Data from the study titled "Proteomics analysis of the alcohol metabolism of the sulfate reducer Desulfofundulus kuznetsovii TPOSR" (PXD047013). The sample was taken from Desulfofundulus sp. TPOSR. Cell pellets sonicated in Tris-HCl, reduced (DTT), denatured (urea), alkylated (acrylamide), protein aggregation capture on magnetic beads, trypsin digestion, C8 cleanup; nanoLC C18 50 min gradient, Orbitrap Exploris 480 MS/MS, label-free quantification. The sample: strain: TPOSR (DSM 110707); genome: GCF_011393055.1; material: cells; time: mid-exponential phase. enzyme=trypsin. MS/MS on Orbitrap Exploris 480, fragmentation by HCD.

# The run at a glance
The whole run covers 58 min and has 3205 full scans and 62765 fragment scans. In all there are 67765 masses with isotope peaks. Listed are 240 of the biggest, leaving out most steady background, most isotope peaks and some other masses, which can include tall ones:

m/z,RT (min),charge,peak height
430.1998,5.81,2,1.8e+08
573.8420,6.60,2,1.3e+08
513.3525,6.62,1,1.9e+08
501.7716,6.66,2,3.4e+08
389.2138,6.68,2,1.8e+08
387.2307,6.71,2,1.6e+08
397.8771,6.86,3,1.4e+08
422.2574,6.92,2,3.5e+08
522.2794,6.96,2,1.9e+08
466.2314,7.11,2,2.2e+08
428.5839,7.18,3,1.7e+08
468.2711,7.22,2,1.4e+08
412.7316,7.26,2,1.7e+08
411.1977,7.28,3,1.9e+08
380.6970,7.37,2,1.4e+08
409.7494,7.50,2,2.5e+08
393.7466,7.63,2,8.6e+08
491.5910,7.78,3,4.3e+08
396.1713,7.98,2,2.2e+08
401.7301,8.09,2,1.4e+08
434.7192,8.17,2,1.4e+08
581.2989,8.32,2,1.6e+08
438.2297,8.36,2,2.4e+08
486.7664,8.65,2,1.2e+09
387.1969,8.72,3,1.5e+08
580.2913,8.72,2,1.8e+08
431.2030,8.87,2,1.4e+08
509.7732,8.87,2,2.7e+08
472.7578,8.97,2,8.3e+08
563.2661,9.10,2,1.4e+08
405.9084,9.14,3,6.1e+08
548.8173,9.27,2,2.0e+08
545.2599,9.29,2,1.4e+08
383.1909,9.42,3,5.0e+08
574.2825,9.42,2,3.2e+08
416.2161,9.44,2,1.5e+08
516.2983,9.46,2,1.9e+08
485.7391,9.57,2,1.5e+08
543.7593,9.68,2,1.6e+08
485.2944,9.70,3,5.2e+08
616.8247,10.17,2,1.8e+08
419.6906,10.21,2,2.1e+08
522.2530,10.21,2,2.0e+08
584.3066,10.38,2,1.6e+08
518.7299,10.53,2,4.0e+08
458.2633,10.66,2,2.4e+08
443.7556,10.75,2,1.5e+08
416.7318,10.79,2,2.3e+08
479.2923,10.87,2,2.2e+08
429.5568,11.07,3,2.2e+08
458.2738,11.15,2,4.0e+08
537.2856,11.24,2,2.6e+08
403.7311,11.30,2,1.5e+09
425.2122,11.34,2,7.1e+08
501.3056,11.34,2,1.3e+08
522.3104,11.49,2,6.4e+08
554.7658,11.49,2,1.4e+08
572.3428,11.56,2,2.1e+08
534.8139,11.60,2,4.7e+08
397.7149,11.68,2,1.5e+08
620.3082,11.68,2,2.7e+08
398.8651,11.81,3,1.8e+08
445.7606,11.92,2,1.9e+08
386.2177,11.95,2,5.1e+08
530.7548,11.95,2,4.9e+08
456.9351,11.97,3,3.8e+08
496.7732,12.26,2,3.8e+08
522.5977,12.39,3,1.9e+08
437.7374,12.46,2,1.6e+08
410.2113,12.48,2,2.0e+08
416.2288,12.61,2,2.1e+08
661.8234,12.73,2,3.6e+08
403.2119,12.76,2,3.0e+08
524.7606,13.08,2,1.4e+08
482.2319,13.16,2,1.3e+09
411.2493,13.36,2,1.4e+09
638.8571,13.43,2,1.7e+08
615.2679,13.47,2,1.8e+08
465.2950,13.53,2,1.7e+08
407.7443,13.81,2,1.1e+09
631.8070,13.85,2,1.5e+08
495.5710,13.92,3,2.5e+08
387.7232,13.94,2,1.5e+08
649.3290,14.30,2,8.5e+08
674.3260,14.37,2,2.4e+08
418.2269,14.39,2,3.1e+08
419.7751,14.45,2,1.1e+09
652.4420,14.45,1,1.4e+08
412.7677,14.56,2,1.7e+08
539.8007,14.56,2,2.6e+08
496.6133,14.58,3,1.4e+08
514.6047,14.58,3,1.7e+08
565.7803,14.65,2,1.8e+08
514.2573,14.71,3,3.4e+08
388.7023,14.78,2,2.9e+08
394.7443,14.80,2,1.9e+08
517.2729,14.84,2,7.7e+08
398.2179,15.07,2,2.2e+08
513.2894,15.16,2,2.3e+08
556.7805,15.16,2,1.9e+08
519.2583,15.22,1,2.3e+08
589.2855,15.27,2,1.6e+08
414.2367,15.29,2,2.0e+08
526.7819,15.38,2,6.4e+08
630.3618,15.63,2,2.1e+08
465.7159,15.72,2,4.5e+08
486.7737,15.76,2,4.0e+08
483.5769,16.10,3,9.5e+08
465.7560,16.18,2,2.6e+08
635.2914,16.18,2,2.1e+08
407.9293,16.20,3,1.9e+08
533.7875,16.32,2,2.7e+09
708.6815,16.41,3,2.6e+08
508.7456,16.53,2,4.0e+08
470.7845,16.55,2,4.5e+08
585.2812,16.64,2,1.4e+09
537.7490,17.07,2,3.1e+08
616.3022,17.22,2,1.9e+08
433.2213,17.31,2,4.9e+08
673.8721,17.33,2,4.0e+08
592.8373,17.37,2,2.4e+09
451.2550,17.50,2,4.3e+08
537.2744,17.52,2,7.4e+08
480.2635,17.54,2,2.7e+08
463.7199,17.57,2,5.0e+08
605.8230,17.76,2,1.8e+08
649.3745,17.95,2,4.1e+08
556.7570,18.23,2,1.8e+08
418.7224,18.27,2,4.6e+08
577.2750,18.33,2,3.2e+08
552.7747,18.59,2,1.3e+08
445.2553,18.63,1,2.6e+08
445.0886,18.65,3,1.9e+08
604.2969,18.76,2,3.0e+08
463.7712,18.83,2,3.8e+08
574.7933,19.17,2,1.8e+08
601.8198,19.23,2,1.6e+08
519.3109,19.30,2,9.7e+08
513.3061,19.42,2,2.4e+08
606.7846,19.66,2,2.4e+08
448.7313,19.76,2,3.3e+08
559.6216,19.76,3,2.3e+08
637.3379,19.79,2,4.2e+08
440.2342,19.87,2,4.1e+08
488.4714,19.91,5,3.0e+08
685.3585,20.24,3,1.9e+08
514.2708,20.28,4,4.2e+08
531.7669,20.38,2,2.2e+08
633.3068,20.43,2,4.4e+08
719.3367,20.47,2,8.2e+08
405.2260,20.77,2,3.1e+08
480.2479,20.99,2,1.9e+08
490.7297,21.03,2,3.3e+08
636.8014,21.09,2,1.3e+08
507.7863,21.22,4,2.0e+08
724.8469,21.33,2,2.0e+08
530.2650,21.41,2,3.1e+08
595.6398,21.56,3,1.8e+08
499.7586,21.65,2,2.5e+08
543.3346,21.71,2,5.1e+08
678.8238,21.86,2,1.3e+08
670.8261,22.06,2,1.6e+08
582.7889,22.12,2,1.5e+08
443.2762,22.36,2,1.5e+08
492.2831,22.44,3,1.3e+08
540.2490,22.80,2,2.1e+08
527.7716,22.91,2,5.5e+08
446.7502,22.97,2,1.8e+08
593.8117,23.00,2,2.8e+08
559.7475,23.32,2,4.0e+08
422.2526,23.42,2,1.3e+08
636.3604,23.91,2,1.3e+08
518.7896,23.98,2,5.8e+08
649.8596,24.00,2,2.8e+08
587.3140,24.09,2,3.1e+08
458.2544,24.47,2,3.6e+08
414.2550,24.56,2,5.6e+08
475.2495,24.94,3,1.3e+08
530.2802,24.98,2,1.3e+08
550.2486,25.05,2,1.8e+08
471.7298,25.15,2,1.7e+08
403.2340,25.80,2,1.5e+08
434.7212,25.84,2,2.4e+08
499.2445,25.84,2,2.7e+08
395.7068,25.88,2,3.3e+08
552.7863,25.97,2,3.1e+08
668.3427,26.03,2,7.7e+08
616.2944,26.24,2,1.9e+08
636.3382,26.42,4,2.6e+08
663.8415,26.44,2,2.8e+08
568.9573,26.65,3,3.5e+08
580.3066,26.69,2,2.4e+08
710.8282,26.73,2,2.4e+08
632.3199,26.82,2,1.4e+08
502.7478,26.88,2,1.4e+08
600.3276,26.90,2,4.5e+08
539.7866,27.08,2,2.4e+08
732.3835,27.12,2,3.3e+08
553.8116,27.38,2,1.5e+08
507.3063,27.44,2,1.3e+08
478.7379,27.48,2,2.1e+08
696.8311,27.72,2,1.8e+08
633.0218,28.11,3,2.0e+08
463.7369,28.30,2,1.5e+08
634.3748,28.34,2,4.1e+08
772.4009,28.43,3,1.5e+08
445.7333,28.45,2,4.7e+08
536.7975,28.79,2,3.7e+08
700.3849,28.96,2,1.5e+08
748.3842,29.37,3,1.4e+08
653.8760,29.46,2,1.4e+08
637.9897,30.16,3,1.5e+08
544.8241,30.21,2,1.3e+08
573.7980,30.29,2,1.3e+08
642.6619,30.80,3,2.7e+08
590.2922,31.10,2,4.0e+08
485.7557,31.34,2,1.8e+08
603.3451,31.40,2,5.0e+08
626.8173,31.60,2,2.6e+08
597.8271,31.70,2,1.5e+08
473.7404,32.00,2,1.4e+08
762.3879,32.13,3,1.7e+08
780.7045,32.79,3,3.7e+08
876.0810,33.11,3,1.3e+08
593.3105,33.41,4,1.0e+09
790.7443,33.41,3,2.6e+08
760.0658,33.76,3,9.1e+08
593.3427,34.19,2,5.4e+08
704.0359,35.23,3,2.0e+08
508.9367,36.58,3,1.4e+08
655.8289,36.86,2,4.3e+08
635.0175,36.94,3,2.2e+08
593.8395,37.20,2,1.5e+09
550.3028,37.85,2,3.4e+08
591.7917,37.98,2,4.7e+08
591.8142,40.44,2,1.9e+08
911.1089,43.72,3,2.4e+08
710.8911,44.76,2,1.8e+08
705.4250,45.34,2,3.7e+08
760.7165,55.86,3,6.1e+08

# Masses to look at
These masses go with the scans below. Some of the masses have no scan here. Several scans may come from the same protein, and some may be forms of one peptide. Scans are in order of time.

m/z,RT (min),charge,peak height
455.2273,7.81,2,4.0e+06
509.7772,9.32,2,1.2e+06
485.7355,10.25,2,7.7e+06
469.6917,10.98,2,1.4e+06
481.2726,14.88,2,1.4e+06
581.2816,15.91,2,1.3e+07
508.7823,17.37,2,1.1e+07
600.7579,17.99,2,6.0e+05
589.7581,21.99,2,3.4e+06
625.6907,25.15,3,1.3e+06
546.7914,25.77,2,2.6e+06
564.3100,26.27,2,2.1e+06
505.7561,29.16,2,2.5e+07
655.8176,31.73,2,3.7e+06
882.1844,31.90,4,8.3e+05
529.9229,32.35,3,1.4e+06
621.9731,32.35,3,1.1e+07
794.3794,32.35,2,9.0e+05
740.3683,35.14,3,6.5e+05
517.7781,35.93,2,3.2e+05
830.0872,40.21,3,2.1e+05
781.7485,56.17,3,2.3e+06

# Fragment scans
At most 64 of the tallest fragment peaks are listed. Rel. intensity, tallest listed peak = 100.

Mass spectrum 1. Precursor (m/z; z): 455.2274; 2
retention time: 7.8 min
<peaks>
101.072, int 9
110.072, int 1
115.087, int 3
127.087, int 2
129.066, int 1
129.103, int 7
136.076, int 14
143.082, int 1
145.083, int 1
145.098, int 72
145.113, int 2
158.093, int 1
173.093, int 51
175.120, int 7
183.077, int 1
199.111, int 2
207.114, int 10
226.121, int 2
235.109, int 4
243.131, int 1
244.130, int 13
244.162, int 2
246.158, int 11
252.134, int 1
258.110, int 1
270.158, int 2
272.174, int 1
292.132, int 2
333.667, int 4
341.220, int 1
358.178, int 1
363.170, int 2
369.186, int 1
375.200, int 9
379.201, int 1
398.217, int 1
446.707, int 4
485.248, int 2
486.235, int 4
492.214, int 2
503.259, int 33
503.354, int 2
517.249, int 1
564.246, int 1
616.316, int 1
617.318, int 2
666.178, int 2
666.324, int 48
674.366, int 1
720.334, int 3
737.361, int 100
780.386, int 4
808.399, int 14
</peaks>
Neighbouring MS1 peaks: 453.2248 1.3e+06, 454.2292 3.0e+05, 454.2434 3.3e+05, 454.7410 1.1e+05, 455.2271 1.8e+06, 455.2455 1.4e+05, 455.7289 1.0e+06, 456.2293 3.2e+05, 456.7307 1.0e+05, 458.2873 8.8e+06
Identified fragments: 175.120 = y(1) +R | 246.158 = y(2) +A | 375.200 = y(3) +E | 503.259 = y(4) +Q | 252.134 = y(4)^2+ | 666.324 = y(5) +Y | 333.667 = y(5)^2+ | 737.361 = y(6) +A | 369.186 = y(6)^2+ | 808.399 = y(7) +A | 173.093 = b(2) +TA | 244.130 = b(3) +A | 158.093 = y(1)-NH3 | 358.178 = y(3)-NH3 | 485.248 = y(4)-H2O | 486.235 = y(4)-NH3 | 243.131 = y(4)-H2O^2+ | 720.334 = y(6)-NH3 | 226.121 = b(3)-H2O | 517.249 = b(5)-H2O | 145.098 = a(2) | 115.087 = internal AA-CO | 143.082 = internal AA | 207.114 = internal AY-CO | 235.109 = internal AY | 258.110 = internal QE | 292.132 = internal YQ | 363.170 = internal AYQ | 492.214 = internal AYQE | 101.072 = imm(Q) | 136.076 = imm(Y)
Peptide call: TAAYQEAR
Certainty: 0.99
Protein: Tryptophan synthase beta chain (trpB, A0A1M6HGP1, Desulfofundulus thermosubterraneus)

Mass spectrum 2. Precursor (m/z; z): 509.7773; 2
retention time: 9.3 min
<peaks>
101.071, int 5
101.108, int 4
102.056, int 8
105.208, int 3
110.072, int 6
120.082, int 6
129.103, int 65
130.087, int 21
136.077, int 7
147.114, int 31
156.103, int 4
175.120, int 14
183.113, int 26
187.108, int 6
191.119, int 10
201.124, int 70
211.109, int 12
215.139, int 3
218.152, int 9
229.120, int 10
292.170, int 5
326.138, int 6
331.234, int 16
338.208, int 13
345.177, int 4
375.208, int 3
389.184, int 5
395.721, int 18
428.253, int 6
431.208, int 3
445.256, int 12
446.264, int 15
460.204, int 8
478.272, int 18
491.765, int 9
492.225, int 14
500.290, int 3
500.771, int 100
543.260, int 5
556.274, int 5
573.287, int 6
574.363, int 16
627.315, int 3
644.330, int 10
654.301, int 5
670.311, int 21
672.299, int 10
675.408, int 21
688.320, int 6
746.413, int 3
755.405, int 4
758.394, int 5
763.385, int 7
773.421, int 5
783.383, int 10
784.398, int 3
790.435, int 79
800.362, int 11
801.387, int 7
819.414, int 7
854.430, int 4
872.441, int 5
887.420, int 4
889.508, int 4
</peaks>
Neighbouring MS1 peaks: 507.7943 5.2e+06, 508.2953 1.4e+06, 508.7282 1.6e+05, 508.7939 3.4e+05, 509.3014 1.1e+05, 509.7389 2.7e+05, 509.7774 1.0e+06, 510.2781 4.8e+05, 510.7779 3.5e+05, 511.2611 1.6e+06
Identified fragments: 147.114 = y(1) +K | 218.152 = y(2) +A | 331.234 = y(3) +L | 446.264 = y(4) +D | 574.363 = y(5) +K | 675.408 = y(6) +T | 338.208 = y(6)^2+ | 790.435 = y(7) +D | 395.721 = y(7)^2+ | 889.508 = y(8) +V | 445.256 = y(8)^2+ | 229.120 = b(2) +EV | 573.287 = b(5) +DTK | 688.320 = b(6) +D | 872.441 = b(8) +LA | 129.103 = y(1)-H2O | 130.087 = y(1)-NH3 | 428.253 = y(4)-H2O | 211.109 = b(2)-H2O | 326.138 = b(3)-H2O | 670.311 = b(6)-H2O | 854.430 = b(8)-H2O | 102.056 = a(1) | 201.124 = a(2) | 500.771 = p-H2O^2+ | 345.177 = internal DTK | 460.204 = internal DTKD | 101.108 = imm(K)
Peptide call: EVDTKDLAK
Certainty: 0.99
Protein: Flagellar motor switch protein FliG (fliG, A0A6N7INC1, Desulfofundulus thermobenzoicus)

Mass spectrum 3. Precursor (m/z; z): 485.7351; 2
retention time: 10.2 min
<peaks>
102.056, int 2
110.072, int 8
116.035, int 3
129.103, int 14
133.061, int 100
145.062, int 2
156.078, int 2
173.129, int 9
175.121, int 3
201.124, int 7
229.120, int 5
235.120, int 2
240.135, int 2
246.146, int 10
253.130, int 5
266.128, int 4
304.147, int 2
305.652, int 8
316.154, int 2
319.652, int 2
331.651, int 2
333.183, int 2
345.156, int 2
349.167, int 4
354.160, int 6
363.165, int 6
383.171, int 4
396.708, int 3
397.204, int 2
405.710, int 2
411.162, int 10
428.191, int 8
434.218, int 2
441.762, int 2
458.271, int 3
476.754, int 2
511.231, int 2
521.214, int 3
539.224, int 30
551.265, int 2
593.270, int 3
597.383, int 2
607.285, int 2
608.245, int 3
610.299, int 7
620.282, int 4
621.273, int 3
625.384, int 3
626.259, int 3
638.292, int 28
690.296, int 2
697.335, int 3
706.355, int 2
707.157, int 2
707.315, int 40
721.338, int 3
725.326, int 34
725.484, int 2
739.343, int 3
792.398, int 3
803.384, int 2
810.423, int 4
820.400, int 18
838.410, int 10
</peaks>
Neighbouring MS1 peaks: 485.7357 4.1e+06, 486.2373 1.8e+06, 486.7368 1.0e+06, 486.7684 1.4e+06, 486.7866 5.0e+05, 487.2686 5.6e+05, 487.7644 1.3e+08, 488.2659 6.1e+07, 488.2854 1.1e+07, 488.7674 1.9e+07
Identified fragments: 133.061 = y(1) +N | 246.146 = y(2) +L | 333.183 = y(3) +S | 145.062 = b(2) +SG | 411.162 = b(4) +EH | 539.224 = b(5) +Q | 638.292 = b(6) +V | 319.652 = b(6)^2+ | 725.326 = b(7) +S | 363.165 = b(7)^2+ | 838.410 = b(8) +L | 116.035 = y(1)-NH3 | 229.120 = y(2)-NH3 | 316.154 = y(3)-NH3 | 521.214 = b(5)-H2O | 620.282 = b(6)-H2O | 707.315 = b(7)-H2O | 354.160 = b(7)-H2O^2+ | 820.400 = b(8)-H2O | 383.171 = a(4) | 511.231 = a(5) | 610.299 = a(6) | 173.129 = internal SL-CO | 201.124 = internal SL | 266.128 = internal HQ | 102.056 = imm(E) | 110.072 = imm(H)
Peptide call: SGEHQVSLN
Certainty: 0.99
Protein: D-alanine--D-alanine ligase (ddl, A0A1M6G5H6, Desulfofundulus thermosubterraneus)

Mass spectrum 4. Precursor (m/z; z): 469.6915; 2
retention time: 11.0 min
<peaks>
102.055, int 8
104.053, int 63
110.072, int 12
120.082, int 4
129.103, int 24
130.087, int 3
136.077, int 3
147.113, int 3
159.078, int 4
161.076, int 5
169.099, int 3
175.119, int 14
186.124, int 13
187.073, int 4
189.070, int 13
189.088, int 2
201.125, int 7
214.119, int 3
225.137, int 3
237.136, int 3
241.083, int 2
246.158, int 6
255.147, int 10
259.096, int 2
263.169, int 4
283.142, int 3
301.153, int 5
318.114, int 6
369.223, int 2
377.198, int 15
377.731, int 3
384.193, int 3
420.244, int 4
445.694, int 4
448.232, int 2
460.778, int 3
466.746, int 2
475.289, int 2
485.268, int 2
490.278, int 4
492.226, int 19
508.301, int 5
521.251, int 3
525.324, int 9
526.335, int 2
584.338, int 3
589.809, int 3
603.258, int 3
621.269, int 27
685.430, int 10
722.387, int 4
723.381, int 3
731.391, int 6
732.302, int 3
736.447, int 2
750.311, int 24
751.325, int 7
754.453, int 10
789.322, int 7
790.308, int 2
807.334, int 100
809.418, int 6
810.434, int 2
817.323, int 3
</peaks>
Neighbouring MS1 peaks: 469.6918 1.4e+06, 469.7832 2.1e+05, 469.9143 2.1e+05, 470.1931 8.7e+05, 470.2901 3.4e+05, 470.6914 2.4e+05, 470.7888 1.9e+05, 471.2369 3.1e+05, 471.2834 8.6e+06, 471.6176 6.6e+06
Identified fragments: 175.119 = y(1) +R | 246.158 = y(2) +A | 377.198 = y(3) +M | 492.226 = y(4) +D | 621.269 = y(5) +E | 750.311 = y(6) +E | 807.334 = y(7) +G | 189.070 = b(2) +MG | 318.114 = b(3) +E | 603.258 = y(5)-H2O | 732.302 = y(6)-H2O | 789.322 = y(7)-H2O | 790.308 = y(7)-NH3 | 161.076 = a(2) | 159.078 = internal GE-CO | 187.073 = internal GE | 241.083 = internal EE-H2O | 259.096 = internal EE | 102.055 = imm(E) | 104.053 = imm(M)
Peptide call: MGEEDMAR
Certainty: 0.99
Protein: Tryptophan synthase beta chain (trpB, A0A1M6HGP1, Desulfofundulus thermosubterraneus)

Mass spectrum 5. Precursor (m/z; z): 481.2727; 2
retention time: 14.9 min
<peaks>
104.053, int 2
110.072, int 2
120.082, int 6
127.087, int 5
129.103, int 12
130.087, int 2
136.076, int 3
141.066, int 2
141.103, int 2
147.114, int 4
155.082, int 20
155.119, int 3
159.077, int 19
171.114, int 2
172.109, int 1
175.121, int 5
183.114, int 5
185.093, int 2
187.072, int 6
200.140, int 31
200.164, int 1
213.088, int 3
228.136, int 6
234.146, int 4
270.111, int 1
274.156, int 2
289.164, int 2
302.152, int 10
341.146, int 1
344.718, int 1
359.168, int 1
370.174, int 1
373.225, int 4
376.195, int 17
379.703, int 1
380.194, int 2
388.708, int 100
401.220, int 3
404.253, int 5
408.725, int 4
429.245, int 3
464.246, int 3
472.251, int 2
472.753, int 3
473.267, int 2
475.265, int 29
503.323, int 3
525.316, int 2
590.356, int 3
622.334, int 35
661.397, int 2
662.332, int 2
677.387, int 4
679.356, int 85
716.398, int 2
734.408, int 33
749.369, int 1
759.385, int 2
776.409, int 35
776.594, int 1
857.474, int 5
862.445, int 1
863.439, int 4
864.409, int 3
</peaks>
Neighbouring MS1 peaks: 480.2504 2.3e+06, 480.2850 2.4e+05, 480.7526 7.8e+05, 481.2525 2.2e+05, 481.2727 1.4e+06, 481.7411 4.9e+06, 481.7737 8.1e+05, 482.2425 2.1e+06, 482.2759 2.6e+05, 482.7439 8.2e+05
Identified fragments: 147.114 = y(1) +K | 234.146 = y(2) +S | 404.253 = y(4) +GI | 503.323 = y(5) +V | 590.356 = y(6) +S | 677.387 = y(7) +S | 734.408 = y(8) +G | 228.136 = b(2) +NL | 129.103 = y(1)-H2O | 130.087 = y(1)-NH3 | 716.398 = y(8)-H2O | 200.140 = a(2)
Peptide call: NLGSSVGISK
Certainty: 0.98
Protein: D-alanine--D-alanine ligase (ddl, A0A1M6G5H6, Desulfofundulus thermosubterraneus)

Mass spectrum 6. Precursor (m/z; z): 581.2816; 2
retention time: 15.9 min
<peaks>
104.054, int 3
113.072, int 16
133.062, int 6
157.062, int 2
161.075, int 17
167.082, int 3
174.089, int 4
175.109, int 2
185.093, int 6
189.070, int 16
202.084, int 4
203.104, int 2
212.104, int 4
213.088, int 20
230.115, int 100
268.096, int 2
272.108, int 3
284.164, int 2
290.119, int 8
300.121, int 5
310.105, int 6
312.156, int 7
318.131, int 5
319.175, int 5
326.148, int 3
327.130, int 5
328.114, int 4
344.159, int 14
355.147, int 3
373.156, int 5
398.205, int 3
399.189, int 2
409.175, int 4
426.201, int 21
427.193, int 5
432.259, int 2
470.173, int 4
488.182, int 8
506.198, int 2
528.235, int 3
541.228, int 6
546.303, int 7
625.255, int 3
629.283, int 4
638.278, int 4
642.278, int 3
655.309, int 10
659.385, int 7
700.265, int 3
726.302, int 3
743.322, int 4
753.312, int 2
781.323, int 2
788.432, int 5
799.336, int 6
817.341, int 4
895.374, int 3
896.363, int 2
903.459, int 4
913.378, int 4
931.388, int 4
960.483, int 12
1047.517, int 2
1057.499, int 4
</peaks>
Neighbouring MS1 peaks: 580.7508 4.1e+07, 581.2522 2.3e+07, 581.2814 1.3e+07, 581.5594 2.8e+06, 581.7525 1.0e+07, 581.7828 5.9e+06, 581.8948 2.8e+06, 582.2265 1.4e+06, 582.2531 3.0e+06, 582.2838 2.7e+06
Identified fragments: 319.175 = y(3) +GSR | 432.259 = y(4) +I | 546.303 = y(5) +N | 659.385 = y(6) +L | 788.432 = y(7) +E | 903.459 = y(8) +D | 960.483 = y(9) +G | 1047.517 = y(10) +S | 202.084 = b(2) +NS | 174.089 = a(2)
Peptide call: NSGDELNIGSR
Certainty: 0.90
Protein: Flavorubredoxin (SAMN02745219_01640, A0A1M6G5M6, Desulfofundulus thermosubterraneus)

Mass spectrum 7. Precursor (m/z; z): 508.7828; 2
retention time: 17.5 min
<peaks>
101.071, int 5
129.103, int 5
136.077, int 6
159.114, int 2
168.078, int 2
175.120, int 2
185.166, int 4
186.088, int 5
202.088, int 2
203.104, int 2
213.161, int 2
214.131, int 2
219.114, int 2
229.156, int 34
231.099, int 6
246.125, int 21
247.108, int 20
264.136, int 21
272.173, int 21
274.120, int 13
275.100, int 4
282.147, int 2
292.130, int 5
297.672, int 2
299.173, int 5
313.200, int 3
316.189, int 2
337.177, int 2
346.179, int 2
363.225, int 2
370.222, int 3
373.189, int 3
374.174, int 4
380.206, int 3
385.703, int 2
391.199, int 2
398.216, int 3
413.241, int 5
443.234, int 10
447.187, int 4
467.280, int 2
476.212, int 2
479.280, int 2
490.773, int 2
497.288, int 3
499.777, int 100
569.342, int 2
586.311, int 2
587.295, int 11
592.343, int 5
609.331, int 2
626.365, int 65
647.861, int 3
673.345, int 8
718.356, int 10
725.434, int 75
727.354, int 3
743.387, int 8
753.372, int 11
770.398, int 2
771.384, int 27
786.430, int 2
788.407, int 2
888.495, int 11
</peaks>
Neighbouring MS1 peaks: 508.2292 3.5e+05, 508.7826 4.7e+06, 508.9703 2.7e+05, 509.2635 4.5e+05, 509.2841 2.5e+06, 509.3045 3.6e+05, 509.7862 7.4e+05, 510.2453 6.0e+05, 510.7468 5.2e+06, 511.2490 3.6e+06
Identified fragments: 229.156 = y(2) +PL | 316.189 = y(3) +S | 413.241 = y(4) +P | 569.342 = y(5) +R | 626.365 = y(6) +G | 725.434 = y(7) +V | 888.495 = y(8) +Y | 292.130 = b(2) +QY | 391.199 = b(3) +V | 788.407 = b(7) | 443.234 = b(8)^2+ +P | 274.120 = b(2)-H2O | 373.189 = b(3)-H2O | 374.174 = b(3)-NH3 | 586.311 = b(5)-H2O | 587.295 = b(5)-NH3 | 770.398 = b(7)-H2O | 771.384 = b(7)-NH3 | 385.703 = b(7)-H2O^2+ | 101.071 = a(1) | 264.136 = a(2) | 499.777 = p-H2O^2+ | 214.131 = internal GR | 282.147 = internal PSP | 313.200 = internal VGR | 398.216 = internal GRPS | 136.077 = imm(Y)
Peptide call: QYVGRPSPL
Certainty: 0.99
Protein: Tryptophan synthase beta chain (trpB, A0A1M6HGP1, Desulfofundulus thermosubterraneus)

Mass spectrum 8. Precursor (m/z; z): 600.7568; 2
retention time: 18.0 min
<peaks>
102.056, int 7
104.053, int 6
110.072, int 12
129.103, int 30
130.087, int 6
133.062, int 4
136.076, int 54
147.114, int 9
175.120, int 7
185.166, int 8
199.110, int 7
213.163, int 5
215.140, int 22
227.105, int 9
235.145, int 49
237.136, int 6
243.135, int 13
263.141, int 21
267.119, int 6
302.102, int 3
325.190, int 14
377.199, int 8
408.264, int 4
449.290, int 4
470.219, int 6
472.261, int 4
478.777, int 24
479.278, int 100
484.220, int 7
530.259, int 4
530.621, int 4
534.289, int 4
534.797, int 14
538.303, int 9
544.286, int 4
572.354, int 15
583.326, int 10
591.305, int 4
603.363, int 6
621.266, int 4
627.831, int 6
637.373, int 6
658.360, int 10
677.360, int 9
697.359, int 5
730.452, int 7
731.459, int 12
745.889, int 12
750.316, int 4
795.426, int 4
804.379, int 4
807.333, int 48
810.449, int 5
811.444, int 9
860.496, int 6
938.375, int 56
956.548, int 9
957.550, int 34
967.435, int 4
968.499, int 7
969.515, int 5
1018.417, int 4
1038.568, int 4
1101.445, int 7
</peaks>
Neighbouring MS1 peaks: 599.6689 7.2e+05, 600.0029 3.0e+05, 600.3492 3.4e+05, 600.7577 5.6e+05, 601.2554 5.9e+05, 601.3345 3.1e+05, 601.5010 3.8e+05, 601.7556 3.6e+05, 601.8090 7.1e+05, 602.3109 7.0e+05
Relative to scan 4, the neutral mass is about 262.13 Da heavier. Shared peaks include scan 4's y(1), y(3), y(5), y(6) and y(7).
Identified fragments: 175.120 = y(1) +R | 377.199 = y(3) +MA | 621.266 = y(5) +ED | 750.316 = y(6) +E | 807.333 = y(7) +G | 938.375 = y(8) +M | 1101.445 = y(9) +Y | 263.141 = b(2) +VY | 235.145 = a(2) | 102.056 = imm(E) | 104.053 = imm(M) | 136.076 = imm(Y)
Peptide call: VYMGEEDMAR
Certainty: 0.99
Protein: Tryptophan synthase beta chain (trpB, A0A1M6HGP1, Desulfofundulus thermosubterraneus)

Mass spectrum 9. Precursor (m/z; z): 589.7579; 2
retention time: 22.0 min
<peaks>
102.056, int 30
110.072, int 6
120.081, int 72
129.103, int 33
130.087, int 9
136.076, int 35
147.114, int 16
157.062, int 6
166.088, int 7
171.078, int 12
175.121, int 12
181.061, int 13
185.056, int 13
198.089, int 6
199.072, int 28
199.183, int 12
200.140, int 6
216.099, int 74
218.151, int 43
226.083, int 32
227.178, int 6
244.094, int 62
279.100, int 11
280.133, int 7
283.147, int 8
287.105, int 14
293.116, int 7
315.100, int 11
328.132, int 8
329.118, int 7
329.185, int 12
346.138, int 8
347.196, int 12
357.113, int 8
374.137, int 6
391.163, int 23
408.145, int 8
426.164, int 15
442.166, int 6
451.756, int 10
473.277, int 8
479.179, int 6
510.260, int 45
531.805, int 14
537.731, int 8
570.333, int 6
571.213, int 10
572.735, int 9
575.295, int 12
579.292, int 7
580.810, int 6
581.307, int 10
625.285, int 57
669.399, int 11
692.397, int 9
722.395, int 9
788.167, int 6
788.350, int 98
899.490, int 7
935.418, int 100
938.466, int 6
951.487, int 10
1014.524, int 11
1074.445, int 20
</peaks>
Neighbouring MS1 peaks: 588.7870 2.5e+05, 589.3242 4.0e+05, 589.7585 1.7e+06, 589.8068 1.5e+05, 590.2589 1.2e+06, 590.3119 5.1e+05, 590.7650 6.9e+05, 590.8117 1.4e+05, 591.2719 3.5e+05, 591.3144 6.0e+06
Identified fragments: 147.114 = y(1) +K | 218.151 = y(2) +A | 347.196 = y(3) +E | 510.260 = y(4) +Y | 625.285 = y(5) +D | 788.350 = y(6) +Y | 935.418 = y(7) +F | 244.094 = b(2) +NE | 391.163 = b(3) +F | 129.103 = y(1)-H2O | 130.087 = y(1)-NH3 | 200.140 = y(2)-H2O | 329.185 = y(3)-H2O | 226.083 = b(2)-H2O | 374.137 = b(3)-NH3 | 216.099 = a(2) | 279.100 = internal YD | 293.116 = internal YE | 408.145 = internal DYE | 442.166 = internal YDY | 479.179 = internal DYEA | 102.056 = imm(E) | 120.081 = imm(F) | 136.076 = imm(Y)
Peptide call: NEFYDYEAK
Certainty: 0.99
Protein: D-alanine--D-alanine ligase (ddl, A0A1M6G5H6, Desulfofundulus thermosubterraneus)

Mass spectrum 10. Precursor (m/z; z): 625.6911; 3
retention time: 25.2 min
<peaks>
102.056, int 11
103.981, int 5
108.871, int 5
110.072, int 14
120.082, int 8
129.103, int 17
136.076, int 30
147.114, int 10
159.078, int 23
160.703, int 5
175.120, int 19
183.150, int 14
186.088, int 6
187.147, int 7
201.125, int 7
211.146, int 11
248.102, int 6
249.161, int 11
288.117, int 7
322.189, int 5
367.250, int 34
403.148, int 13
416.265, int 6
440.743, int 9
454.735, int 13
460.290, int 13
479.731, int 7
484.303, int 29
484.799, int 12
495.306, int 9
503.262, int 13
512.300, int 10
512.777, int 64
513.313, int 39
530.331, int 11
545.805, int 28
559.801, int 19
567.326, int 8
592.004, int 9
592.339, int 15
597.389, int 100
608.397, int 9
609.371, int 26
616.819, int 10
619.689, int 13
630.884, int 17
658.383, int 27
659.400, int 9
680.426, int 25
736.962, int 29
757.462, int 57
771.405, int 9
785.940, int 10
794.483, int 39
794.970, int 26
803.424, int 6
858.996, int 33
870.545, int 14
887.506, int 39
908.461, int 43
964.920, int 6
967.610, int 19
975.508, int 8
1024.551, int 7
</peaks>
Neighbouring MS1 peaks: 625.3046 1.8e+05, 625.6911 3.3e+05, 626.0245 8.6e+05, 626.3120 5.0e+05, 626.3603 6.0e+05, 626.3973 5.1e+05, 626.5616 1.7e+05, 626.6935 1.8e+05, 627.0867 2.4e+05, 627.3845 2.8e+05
Identified fragments: 175.120 = y(1) +R | 530.331 = y(4) +EII | 757.462 = y(6) +VQ | 870.545 = y(7) +L | 967.610 = y(8) +P | 484.303 = y(8)^2+ | 630.884 = y(10)^2+ +RH | 680.426 = y(11)^2+ +V | 736.962 = y(12)^2+ +I | 794.483 = y(13)^2+ +D | 858.996 = y(14)^2+ +E | 887.506 = y(15)^2+ +G | 592.004 = y(15)^3+ | 159.078 = b(2) +TG | 288.117 = b(3) +E | 403.148 = b(4) +D | 771.405 = b(7) +IVR | 908.461 = b(8) +H | 454.735 = b(8)^2+ | 503.262 = b(9)^2+ +P | 559.801 = b(10)^2+ +L | 513.313 = y(4)-NH3 | 619.689 = p-H2O^3+ | 183.150 = internal PL-CO | 211.146 = internal PL | 102.056 = imm(E) | 110.072 = imm(H) | 592.339 = y(15)^3+ M+1
Peptide call: TGEDIVRHPLVQEIIR
Certainty: 0.99
Protein: PhoH-like protein (SAMN02745219_00054, A0A1M6A8M2, Desulfofundulus thermosubterraneus)

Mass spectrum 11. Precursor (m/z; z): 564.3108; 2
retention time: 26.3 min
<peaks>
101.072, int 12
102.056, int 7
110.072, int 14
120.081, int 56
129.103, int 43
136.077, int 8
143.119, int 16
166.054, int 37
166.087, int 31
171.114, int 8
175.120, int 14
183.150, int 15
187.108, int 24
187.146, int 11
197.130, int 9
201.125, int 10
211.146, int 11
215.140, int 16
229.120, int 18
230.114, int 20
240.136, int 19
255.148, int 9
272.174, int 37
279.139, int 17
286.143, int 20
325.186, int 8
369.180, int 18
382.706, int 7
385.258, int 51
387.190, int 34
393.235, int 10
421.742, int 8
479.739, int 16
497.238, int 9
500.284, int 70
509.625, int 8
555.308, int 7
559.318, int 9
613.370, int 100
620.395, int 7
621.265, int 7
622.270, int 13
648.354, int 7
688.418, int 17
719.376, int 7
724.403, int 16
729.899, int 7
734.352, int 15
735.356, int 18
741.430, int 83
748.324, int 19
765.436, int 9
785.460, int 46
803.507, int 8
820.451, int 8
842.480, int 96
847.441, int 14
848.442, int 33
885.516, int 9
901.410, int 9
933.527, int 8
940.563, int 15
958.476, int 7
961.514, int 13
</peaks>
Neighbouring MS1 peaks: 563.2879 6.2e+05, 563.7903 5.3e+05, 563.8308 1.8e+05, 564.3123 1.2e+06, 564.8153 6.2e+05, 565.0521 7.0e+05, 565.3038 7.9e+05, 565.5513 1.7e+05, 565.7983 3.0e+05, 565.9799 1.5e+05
Identified fragments: 175.120 = y(1) +R | 272.174 = y(2) +P | 385.258 = y(3) +L | 500.284 = y(4) +D | 613.370 = y(5) +I | 741.430 = y(6) +Q | 842.480 = y(7) +T | 421.742 = y(7)^2+ | 286.143 = b(3) +GDI | 387.190 = b(4) +T | 255.148 = y(2)-NH3 | 724.403 = y(6)-NH3 | 369.180 = b(4)-H2O | 497.238 = b(5)-H2O | 555.308 = p-H2O^2+ | 183.150 = internal LP-CO | 187.146 = internal IT-CO | 197.130 = internal IT-H2O | 201.125 = internal DI-CO | 211.146 = internal LP | 215.140 = internal IT | 229.120 = internal DI | 230.114 = internal TQ | 101.072 = imm(Q)
Peptide call: GDITQIDLPR
Certainty: 0.99
Protein: PhoH-like protein (SAMN02745219_00054, A0A1M6A8M2, Desulfofundulus thermosubterraneus)

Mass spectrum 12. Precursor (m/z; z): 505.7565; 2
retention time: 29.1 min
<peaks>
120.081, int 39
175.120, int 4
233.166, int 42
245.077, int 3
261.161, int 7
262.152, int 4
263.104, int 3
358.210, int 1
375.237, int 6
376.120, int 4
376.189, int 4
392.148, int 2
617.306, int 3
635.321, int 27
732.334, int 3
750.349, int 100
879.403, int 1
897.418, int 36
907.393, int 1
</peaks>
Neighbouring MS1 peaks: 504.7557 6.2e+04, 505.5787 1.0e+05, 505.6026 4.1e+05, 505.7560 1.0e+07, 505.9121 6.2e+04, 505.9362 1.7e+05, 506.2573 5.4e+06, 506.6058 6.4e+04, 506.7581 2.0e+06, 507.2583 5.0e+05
Identified fragments: 175.120 = y(1) +R | 262.152 = y(2) +S | 375.237 = y(3) +L | 635.321 = y(5) +EM | 750.349 = y(6) +D | 897.418 = y(7) +F | 261.161 = b(2) +LF | 376.189 = b(3) +D | 358.210 = y(3)-NH3 | 617.306 = y(5)-H2O | 732.334 = y(6)-H2O | 879.403 = y(7)-H2O | 233.166 = a(2) | 245.077 = internal DE | 263.104 = internal FD | 376.120 = internal DEM | 392.148 = internal FDE | 120.081 = imm(F)
Peptide call: LFDEMLSR
Certainty: 0.99
Protein: Flavorubredoxin (SAMN02745219_01640, A0A1M6G5M6, Desulfofundulus thermosubterraneus)

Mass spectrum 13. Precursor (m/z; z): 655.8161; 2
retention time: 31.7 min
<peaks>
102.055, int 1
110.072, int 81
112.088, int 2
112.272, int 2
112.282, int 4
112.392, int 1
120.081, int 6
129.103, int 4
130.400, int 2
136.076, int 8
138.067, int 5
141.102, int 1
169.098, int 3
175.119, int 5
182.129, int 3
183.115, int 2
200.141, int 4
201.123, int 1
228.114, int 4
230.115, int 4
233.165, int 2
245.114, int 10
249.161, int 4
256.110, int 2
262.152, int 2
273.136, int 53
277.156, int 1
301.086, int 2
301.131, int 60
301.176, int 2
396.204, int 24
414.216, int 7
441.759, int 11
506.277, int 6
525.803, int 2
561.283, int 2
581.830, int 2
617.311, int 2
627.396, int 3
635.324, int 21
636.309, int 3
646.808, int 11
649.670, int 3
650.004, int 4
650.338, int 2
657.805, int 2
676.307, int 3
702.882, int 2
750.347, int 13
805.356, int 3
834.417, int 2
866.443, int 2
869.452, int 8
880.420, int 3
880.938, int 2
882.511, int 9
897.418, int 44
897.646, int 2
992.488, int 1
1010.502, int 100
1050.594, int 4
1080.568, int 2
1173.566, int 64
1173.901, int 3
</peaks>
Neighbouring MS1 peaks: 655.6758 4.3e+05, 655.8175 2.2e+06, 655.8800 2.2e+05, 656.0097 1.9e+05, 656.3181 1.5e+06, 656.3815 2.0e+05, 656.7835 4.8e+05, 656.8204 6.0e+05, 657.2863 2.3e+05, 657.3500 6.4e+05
Compared with scan 12, this peptide measures about 300.12 Da heavier. Recurring here: that scan's y(1), y(2), y(5), y(6) and y(7). Moved by the same mass: that scan's b(2) to 561.283 (b(4) here), b(3) to 676.307 (b(5) here).
Identified fragments: 175.119 = y(1) +R | 262.152 = y(2) +S | 506.277 = y(4) +ML | 635.324 = y(5) +E | 750.347 = y(6) +D | 897.418 = y(7) +F | 1010.502 = y(8) +L | 1173.566 = y(9) +Y | 301.131 = b(2) +HY | 414.216 = b(3) +L | 561.283 = b(4) +F | 676.307 = b(5) +D | 805.356 = b(6) +E | 617.311 = y(5)-H2O | 992.488 = y(8)-H2O | 396.204 = b(3)-H2O | 273.136 = a(2) | 646.808 = p-H2O^2+ | 183.115 = internal LS-H2O | 201.123 = internal LS | 249.161 = internal YL-CO | 277.156 = internal YL | 102.055 = imm(E) | 110.072 = imm(H) | 112.088 = imm(R-NH3) | 120.081 = imm(F) | 136.076 = imm(Y)
Peptide call: HYLFDEMLSR
Certainty: 0.99
Protein: Flavorubredoxin (SAMN02745219_01640, A0A1M6G5M6, Desulfofundulus thermosubterraneus)

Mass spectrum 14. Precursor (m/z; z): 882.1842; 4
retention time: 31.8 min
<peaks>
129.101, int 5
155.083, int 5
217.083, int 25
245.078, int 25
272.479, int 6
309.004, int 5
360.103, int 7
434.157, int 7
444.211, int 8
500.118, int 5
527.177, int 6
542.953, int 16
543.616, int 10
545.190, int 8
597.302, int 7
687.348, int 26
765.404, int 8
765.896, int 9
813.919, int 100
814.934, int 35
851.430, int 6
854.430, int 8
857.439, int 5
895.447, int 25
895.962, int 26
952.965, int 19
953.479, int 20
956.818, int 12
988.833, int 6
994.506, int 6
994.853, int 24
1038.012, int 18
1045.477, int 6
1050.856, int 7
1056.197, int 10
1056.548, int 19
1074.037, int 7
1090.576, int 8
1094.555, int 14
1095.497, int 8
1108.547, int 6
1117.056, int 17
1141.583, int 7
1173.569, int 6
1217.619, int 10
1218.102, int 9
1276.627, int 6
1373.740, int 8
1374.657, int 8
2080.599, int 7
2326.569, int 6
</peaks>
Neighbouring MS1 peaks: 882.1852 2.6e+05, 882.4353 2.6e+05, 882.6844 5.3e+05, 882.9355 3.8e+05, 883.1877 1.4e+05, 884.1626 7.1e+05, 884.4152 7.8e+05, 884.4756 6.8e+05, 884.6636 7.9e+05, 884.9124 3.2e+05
Identified fragments: 1090.576 = y(9) | 687.348 = y(12)^2+ +GPE | 765.404 = y(14)^2+ +GV | 813.919 = y(15)^2+ +P | 542.953 = y(15)^3+ | 895.447 = y(16)^2+ +Y | 597.302 = y(16)^3+ | 952.965 = y(17)^2+ +D | 1038.012 = y(19)^2+ +GL | 1117.056 = y(21)^2+ +SA | 1173.569 = y(22)^2+ +I | 857.439 = y(24)^3+ +HS | 956.818 = y(27)^3+ +NLA | 994.506 = y(28)^3+ +I | 1056.197 = y(30)^3+ +GQ | 1094.555 = y(31)^3+ +D | 245.078 = b(2) +DE | 360.103 = b(3) +D | 545.190 = b(5) +GQ | 1108.547 = y(21)-NH3^2+ | 1276.627 = y(24)-H2O^2+ | 527.177 = b(5)-H2O | 217.083 = a(2) | 155.083 = internal PG
Peptide call: DEDGQINLAHSISAGLDYPGVGPEHSYLKETGR
Certainty: 0.90
Protein: Tryptophan synthase beta chain (trpB, A0A1M6HGP1, Desulfofundulus thermosubterraneus)

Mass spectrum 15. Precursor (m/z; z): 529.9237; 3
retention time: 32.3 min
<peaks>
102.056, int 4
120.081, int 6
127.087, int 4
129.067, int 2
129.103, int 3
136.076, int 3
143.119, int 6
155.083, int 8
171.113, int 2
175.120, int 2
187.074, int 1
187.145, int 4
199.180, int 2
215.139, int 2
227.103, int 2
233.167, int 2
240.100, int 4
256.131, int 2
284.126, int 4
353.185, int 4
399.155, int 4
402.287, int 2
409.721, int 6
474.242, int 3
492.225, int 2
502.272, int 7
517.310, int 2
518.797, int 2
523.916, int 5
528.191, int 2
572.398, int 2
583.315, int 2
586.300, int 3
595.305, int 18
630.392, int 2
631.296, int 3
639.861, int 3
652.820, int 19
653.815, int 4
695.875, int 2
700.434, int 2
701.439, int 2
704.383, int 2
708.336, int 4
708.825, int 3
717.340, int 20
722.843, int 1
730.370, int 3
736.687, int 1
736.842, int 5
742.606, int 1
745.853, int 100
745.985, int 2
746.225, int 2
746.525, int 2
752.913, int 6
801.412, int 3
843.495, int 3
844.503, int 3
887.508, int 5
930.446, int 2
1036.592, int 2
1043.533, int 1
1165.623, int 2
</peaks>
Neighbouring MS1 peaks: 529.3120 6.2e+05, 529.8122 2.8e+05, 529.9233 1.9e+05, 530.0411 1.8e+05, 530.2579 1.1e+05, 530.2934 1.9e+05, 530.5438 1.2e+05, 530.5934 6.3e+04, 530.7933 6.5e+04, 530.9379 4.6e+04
Identified fragments: 175.120 = y(1) +R | 492.225 = y(4) +EMG | 409.721 = y(7)^2+ +AVR | 474.242 = y(8)^2+ +E | 595.305 = y(10)^2+ +EL | 652.820 = y(11)^2+ +D | 717.340 = y(12)^2+ +E | 745.853 = y(13)^2+ +G | 155.083 = b(2) +PG | 284.126 = b(3) +E | 399.155 = b(4) +D | 528.191 = b(5) +E | 631.296 = y(5)-NH3 | 730.370 = y(6)-NH3 | 801.412 = y(7)-NH3 | 930.446 = y(8)-NH3 | 1043.533 = y(9)-NH3 | 586.300 = y(10)-H2O^2+ | 708.336 = y(12)-H2O^2+ | 708.825 = y(12)-NH3^2+ | 736.842 = y(13)-H2O^2+ | 127.087 = a(2) | 256.131 = a(3) | 523.916 = p-H2O^3+ | 143.119 = internal AV-CO | 171.113 = internal AV | 187.074 = internal GE | 102.056 = imm(E)
Peptide call: PGEDELEAVREMGR
Certainty: 0.99
Protein: Flavorubredoxin (SAMN02745219_01640, A0A1M6G5M6, Desulfofundulus thermosubterraneus)

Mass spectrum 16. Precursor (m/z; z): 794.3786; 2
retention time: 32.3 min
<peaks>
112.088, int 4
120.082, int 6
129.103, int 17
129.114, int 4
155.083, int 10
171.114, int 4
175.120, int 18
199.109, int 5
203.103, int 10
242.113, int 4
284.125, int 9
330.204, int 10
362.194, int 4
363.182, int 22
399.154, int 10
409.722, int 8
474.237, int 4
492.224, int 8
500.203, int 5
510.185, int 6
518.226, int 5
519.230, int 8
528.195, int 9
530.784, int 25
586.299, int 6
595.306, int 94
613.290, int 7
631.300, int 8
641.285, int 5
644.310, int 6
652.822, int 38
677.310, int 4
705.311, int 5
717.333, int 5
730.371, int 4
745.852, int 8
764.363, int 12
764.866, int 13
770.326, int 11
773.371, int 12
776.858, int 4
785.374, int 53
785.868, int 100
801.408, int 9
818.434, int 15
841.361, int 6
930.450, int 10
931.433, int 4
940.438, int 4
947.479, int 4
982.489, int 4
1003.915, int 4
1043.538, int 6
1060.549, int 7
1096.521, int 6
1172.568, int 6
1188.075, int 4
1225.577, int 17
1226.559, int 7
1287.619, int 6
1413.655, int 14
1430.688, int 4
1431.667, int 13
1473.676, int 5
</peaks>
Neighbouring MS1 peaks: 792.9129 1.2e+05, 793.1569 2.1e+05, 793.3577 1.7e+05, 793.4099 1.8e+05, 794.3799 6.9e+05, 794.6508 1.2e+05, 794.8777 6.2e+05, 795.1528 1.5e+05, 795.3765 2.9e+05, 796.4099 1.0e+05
Same neutral mass as scan 15, in a different charge state and at about the same time. Shared peaks include that scan's y(1), y(4), y(7)^2+, y(8)^2+, y(10)^2+, y(11)^2+, y(12)^2+ and y(13)^2+.
Identified fragments: 175.120 = y(1) +R | 363.182 = y(3) +MG | 492.224 = y(4) +E | 818.434 = y(7) +AVR | 409.722 = y(7)^2+ | 947.479 = y(8) +E | 474.237 = y(8)^2+ | 1060.549 = y(9) +L | 530.784 = y(9)^2+ | 595.306 = y(10)^2+ +E | 652.822 = y(11)^2+ +D | 717.333 = y(12)^2+ +E | 745.852 = y(13)^2+ +G | 155.083 = b(2) +PG | 284.125 = b(3) +E | 399.154 = b(4) +D | 528.195 = b(5) +E | 641.285 = b(6) +L | 770.326 = b(7) +E | 841.361 = b(8) +A | 940.438 = b(9) +V | 1096.521 = b(10) +R | 1225.577 = b(11) +E | 613.290 = b(11)^2+ | 1413.655 = b(13) +MG | 631.300 = y(5)-NH3 | 730.371 = y(6)-NH3 | 801.408 = y(7)-NH3 | 930.450 = y(8)-NH3 | 1043.538 = y(9)-NH3 | 1172.568 = y(10)-NH3 | 586.299 = y(10)-H2O^2+ | 1287.619 = y(11)-NH3 | 644.310 = y(11)-NH3^2+ | 1473.676 = y(13)-NH3 | 510.185 = b(5)-H2O | 500.203 = a(5) | 785.374 = p-H2O^2+ | 785.868 = p-NH3^2+ | 171.114 = internal AV | 112.088 = imm(R-NH3) | 129.114 = imm(R)
Peptide call: PGEDELEAVREMGR
Certainty: 0.99
Protein: Flavorubredoxin (SAMN02745219_01640, A0A1M6G5M6, Desulfofundulus thermosubterraneus)

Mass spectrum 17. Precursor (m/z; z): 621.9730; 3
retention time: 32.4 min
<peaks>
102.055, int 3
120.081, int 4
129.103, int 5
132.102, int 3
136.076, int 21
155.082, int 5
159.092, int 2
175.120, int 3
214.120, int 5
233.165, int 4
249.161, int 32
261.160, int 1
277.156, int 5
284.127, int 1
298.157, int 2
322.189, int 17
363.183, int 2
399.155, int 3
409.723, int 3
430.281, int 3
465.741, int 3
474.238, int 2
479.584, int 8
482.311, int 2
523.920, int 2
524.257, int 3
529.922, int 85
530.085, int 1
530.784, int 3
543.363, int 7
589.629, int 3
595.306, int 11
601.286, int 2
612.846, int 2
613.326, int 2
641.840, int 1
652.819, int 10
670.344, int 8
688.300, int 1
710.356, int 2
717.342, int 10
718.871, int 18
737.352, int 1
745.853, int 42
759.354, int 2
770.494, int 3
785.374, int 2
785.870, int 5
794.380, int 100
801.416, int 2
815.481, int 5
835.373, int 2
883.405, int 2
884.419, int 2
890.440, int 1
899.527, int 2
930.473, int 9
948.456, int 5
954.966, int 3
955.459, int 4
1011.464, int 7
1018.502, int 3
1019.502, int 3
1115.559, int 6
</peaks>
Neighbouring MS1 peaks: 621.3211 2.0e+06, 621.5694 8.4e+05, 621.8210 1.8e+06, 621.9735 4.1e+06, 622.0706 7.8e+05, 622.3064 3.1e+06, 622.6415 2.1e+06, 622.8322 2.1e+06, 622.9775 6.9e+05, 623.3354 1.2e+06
Relative to scan 15, the neutral mass is about 276.15 Da heavier. The two peak together, so the shorter may have broken off the longer in the ion source. Recurring here: scan 15's y(1), y(7)^2+, y(8)^2+, y(10)^2+, y(11)^2+, y(12)^2+ and y(13)^2+.
Identified fragments: 175.120 = y(1) +R | 363.183 = y(3) +MG | 409.723 = y(7)^2+ | 474.238 = y(8)^2+ +E | 530.784 = y(9)^2+ +L | 595.306 = y(10)^2+ +E | 652.819 = y(11)^2+ +D | 717.342 = y(12)^2+ +E | 745.853 = y(13)^2+ +G | 794.380 = y(14)^2+ +P | 529.922 = y(14)^3+ | 277.156 = b(2) +YI | 785.374 = y(14)-H2O^2+ | 785.870 = y(14)-NH3^2+ | 249.161 = a(2) | 155.082 = internal PG | 284.127 = internal PGE | 399.155 = internal PGED | 102.055 = imm(E) | 136.076 = imm(Y)
Peptide call: YIPGEDELEAVREMGR
Certainty: 0.99
Protein: Flavorubredoxin (SAMN02745219_01640, A0A1M6G5M6, Desulfofundulus thermosubterraneus)

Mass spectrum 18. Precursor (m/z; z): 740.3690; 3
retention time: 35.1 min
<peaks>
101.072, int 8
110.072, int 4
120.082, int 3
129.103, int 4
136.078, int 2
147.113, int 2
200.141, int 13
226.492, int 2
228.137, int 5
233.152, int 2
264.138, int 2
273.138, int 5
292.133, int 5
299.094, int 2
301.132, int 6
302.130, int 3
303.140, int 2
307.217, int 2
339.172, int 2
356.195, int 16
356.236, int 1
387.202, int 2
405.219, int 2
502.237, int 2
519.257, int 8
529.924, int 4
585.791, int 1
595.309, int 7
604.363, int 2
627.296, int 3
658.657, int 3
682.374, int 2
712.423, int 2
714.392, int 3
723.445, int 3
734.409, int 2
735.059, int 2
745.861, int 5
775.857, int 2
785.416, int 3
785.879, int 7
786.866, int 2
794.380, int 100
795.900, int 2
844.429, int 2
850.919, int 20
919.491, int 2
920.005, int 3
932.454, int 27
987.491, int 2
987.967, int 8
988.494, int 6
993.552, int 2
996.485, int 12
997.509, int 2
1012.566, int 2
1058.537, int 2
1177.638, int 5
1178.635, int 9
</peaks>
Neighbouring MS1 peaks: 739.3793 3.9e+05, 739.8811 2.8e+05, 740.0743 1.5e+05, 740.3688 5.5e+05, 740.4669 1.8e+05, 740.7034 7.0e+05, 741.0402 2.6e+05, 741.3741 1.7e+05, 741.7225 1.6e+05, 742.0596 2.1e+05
Compared with scan 17, the neutral mass is about 355.19 Da heavier. The peaks in common include scan 17's y(10)^2+, y(13)^2+ and y(14)^2+.
Identified fragments: 595.309 = y(10)^2+ | 745.861 = y(13)^2+ +GED | 794.380 = y(14)^2+ +P | 850.919 = y(15)^2+ +I | 932.454 = y(16)^2+ +Y | 996.485 = y(17)^2+ +Q | 228.137 = b(2) +NL | 356.195 = b(3) +Q | 519.257 = b(4) +Y | 785.879 = y(14)-NH3^2+ | 987.491 = y(17)-H2O^2+ | 987.967 = y(17)-NH3^2+ | 339.172 = b(3)-NH3 | 502.237 = b(4)-NH3 | 200.141 = a(2) | 292.133 = internal QY | 405.219 = internal LQY | 101.072 = imm(Q) | 136.078 = imm(Y)
Peptide call: NLQYIPGEDELEAVREMGR
Certainty: 0.90
Protein: Flavorubredoxin (SAMN02745219_01640, A0A1M6G5M6, Desulfofundulus thermosubterraneus)

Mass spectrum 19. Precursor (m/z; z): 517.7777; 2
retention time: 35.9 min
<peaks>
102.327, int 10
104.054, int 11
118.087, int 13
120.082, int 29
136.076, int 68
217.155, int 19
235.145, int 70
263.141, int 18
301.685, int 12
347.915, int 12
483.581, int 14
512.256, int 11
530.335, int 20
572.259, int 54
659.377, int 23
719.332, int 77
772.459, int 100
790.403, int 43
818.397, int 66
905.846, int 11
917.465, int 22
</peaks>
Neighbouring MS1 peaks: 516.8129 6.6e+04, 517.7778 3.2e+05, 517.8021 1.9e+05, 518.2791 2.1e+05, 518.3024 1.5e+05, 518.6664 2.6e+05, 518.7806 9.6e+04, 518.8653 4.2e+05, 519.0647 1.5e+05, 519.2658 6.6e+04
Identified fragments: 118.087 = y(1) +V | 217.155 = y(2) +V | 572.259 = b(4) | 719.332 = b(5) +F | 818.397 = b(6) +V | 917.465 = b(7) +V | 790.403 = a(6) | 120.082 = imm(F)
Peptide call: RNWDFVVV
Certainty: 0.98
Protein: Flavorubredoxin (SAMN02745219_01640, A0A1M6G5M6, Desulfofundulus thermosubterraneus)

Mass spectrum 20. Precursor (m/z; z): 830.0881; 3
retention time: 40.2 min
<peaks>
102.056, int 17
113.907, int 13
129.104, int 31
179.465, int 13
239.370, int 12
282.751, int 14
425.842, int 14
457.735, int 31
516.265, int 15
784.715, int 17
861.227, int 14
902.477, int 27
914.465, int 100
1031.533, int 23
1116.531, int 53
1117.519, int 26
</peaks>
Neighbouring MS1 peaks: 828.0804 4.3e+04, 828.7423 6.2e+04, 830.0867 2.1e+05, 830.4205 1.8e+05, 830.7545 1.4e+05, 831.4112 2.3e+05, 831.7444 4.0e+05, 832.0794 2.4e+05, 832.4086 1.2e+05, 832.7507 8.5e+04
Identified fragments: 914.465 = y(8) | 457.735 = y(8)^2+ | 1116.531 = y(10) +SD | 902.477 = b(8) | 1031.533 = b(9) +E | 516.265 = b(9)^2+ | 102.056 = imm(E)
Peptide call: STEKTILEELEVSDPDLADEVR
Certainty: 0.60
Protein: Flagellar motor switch protein FliG (fliG, A0A6N7INC1, Desulfofundulus thermobenzoicus), if the peptide is right

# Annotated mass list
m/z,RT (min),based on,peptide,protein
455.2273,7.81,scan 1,TAAYQEAR,trpB
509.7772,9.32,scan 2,EVDTKDLAK,fliG
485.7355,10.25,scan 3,SGEHQVSLN,ddl
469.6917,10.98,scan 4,MGEEDMAR,trpB
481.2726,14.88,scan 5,NLGSSVGISK,ddl
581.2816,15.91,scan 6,NSGDELNIGSR,Flavorubredoxin (A0A1M6G5M6)
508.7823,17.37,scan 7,QYVGRPSPL,trpB
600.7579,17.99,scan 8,VYMGEEDMAR,trpB
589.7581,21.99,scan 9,NEFYDYEAK,ddl
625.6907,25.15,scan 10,TGEDIVRHPLVQEIIR,PhoH-like protein (A0A1M6A8M2)
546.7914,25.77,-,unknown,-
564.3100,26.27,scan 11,GDITQIDLPR,PhoH-like protein (A0A1M6A8M2)
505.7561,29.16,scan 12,LFDEMLSR,Flavorubredoxin (A0A1M6G5M6)
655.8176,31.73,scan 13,HYLFDEMLSR,Flavorubredoxin (A0A1M6G5M6)
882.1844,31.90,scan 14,DEDGQINLAHSISAGLDYPGVGPEHSYLKETGR,trpB
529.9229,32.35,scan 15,PGEDELEAVREMGR,Flavorubredoxin (A0A1M6G5M6)
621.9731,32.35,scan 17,YIPGEDELEAVREMGR,Flavorubredoxin (A0A1M6G5M6)
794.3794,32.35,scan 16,PGEDELEAVREMGR,Flavorubredoxin (A0A1M6G5M6)
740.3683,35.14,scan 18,NLQYIPGEDELEAVREMGR,Flavorubredoxin (A0A1M6G5M6)
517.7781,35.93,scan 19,RNWDFVVV,Flavorubredoxin (A0A1M6G5M6)
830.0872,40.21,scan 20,STEKTILEELEVSDPDLADEVR (uncertain),"fliG, if the peptide is right"
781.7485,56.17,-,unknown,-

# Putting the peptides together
- Scans 1, 4, 7, 8 and 14: 5 peptides of Tryptophan synthase beta chain (trpB, A0A1M6HGP1, Desulfofundulus thermosubterraneus). These scans cover residues 30-37, 52-60, 134-143 and 291-323 of its 396 residues.
- Scans 3, 5 and 9: 3 peptides of D-alanine--D-alanine ligase (ddl, A0A1M6G5H6, Desulfofundulus thermosubterraneus). These scans cover residues 14-22, 189-198 and 252-260 of its 372 residues.
- Scans 6, 12, 13, 15, 16, 17, 18 and 19: 7 peptides of Flavorubredoxin (SAMN02745219_01640, A0A1M6G5M6, Desulfofundulus thermosubterraneus). These scans cover residues 52-61, 115-133 and 366-384 of its 390 residues.
- Scans 10 and 11: 2 peptides of PhoH-like protein (SAMN02745219_00054, A0A1M6A8M2, Desulfofundulus thermosubterraneus). These scans cover residues 263-272 and 297-312 of its 318 residues.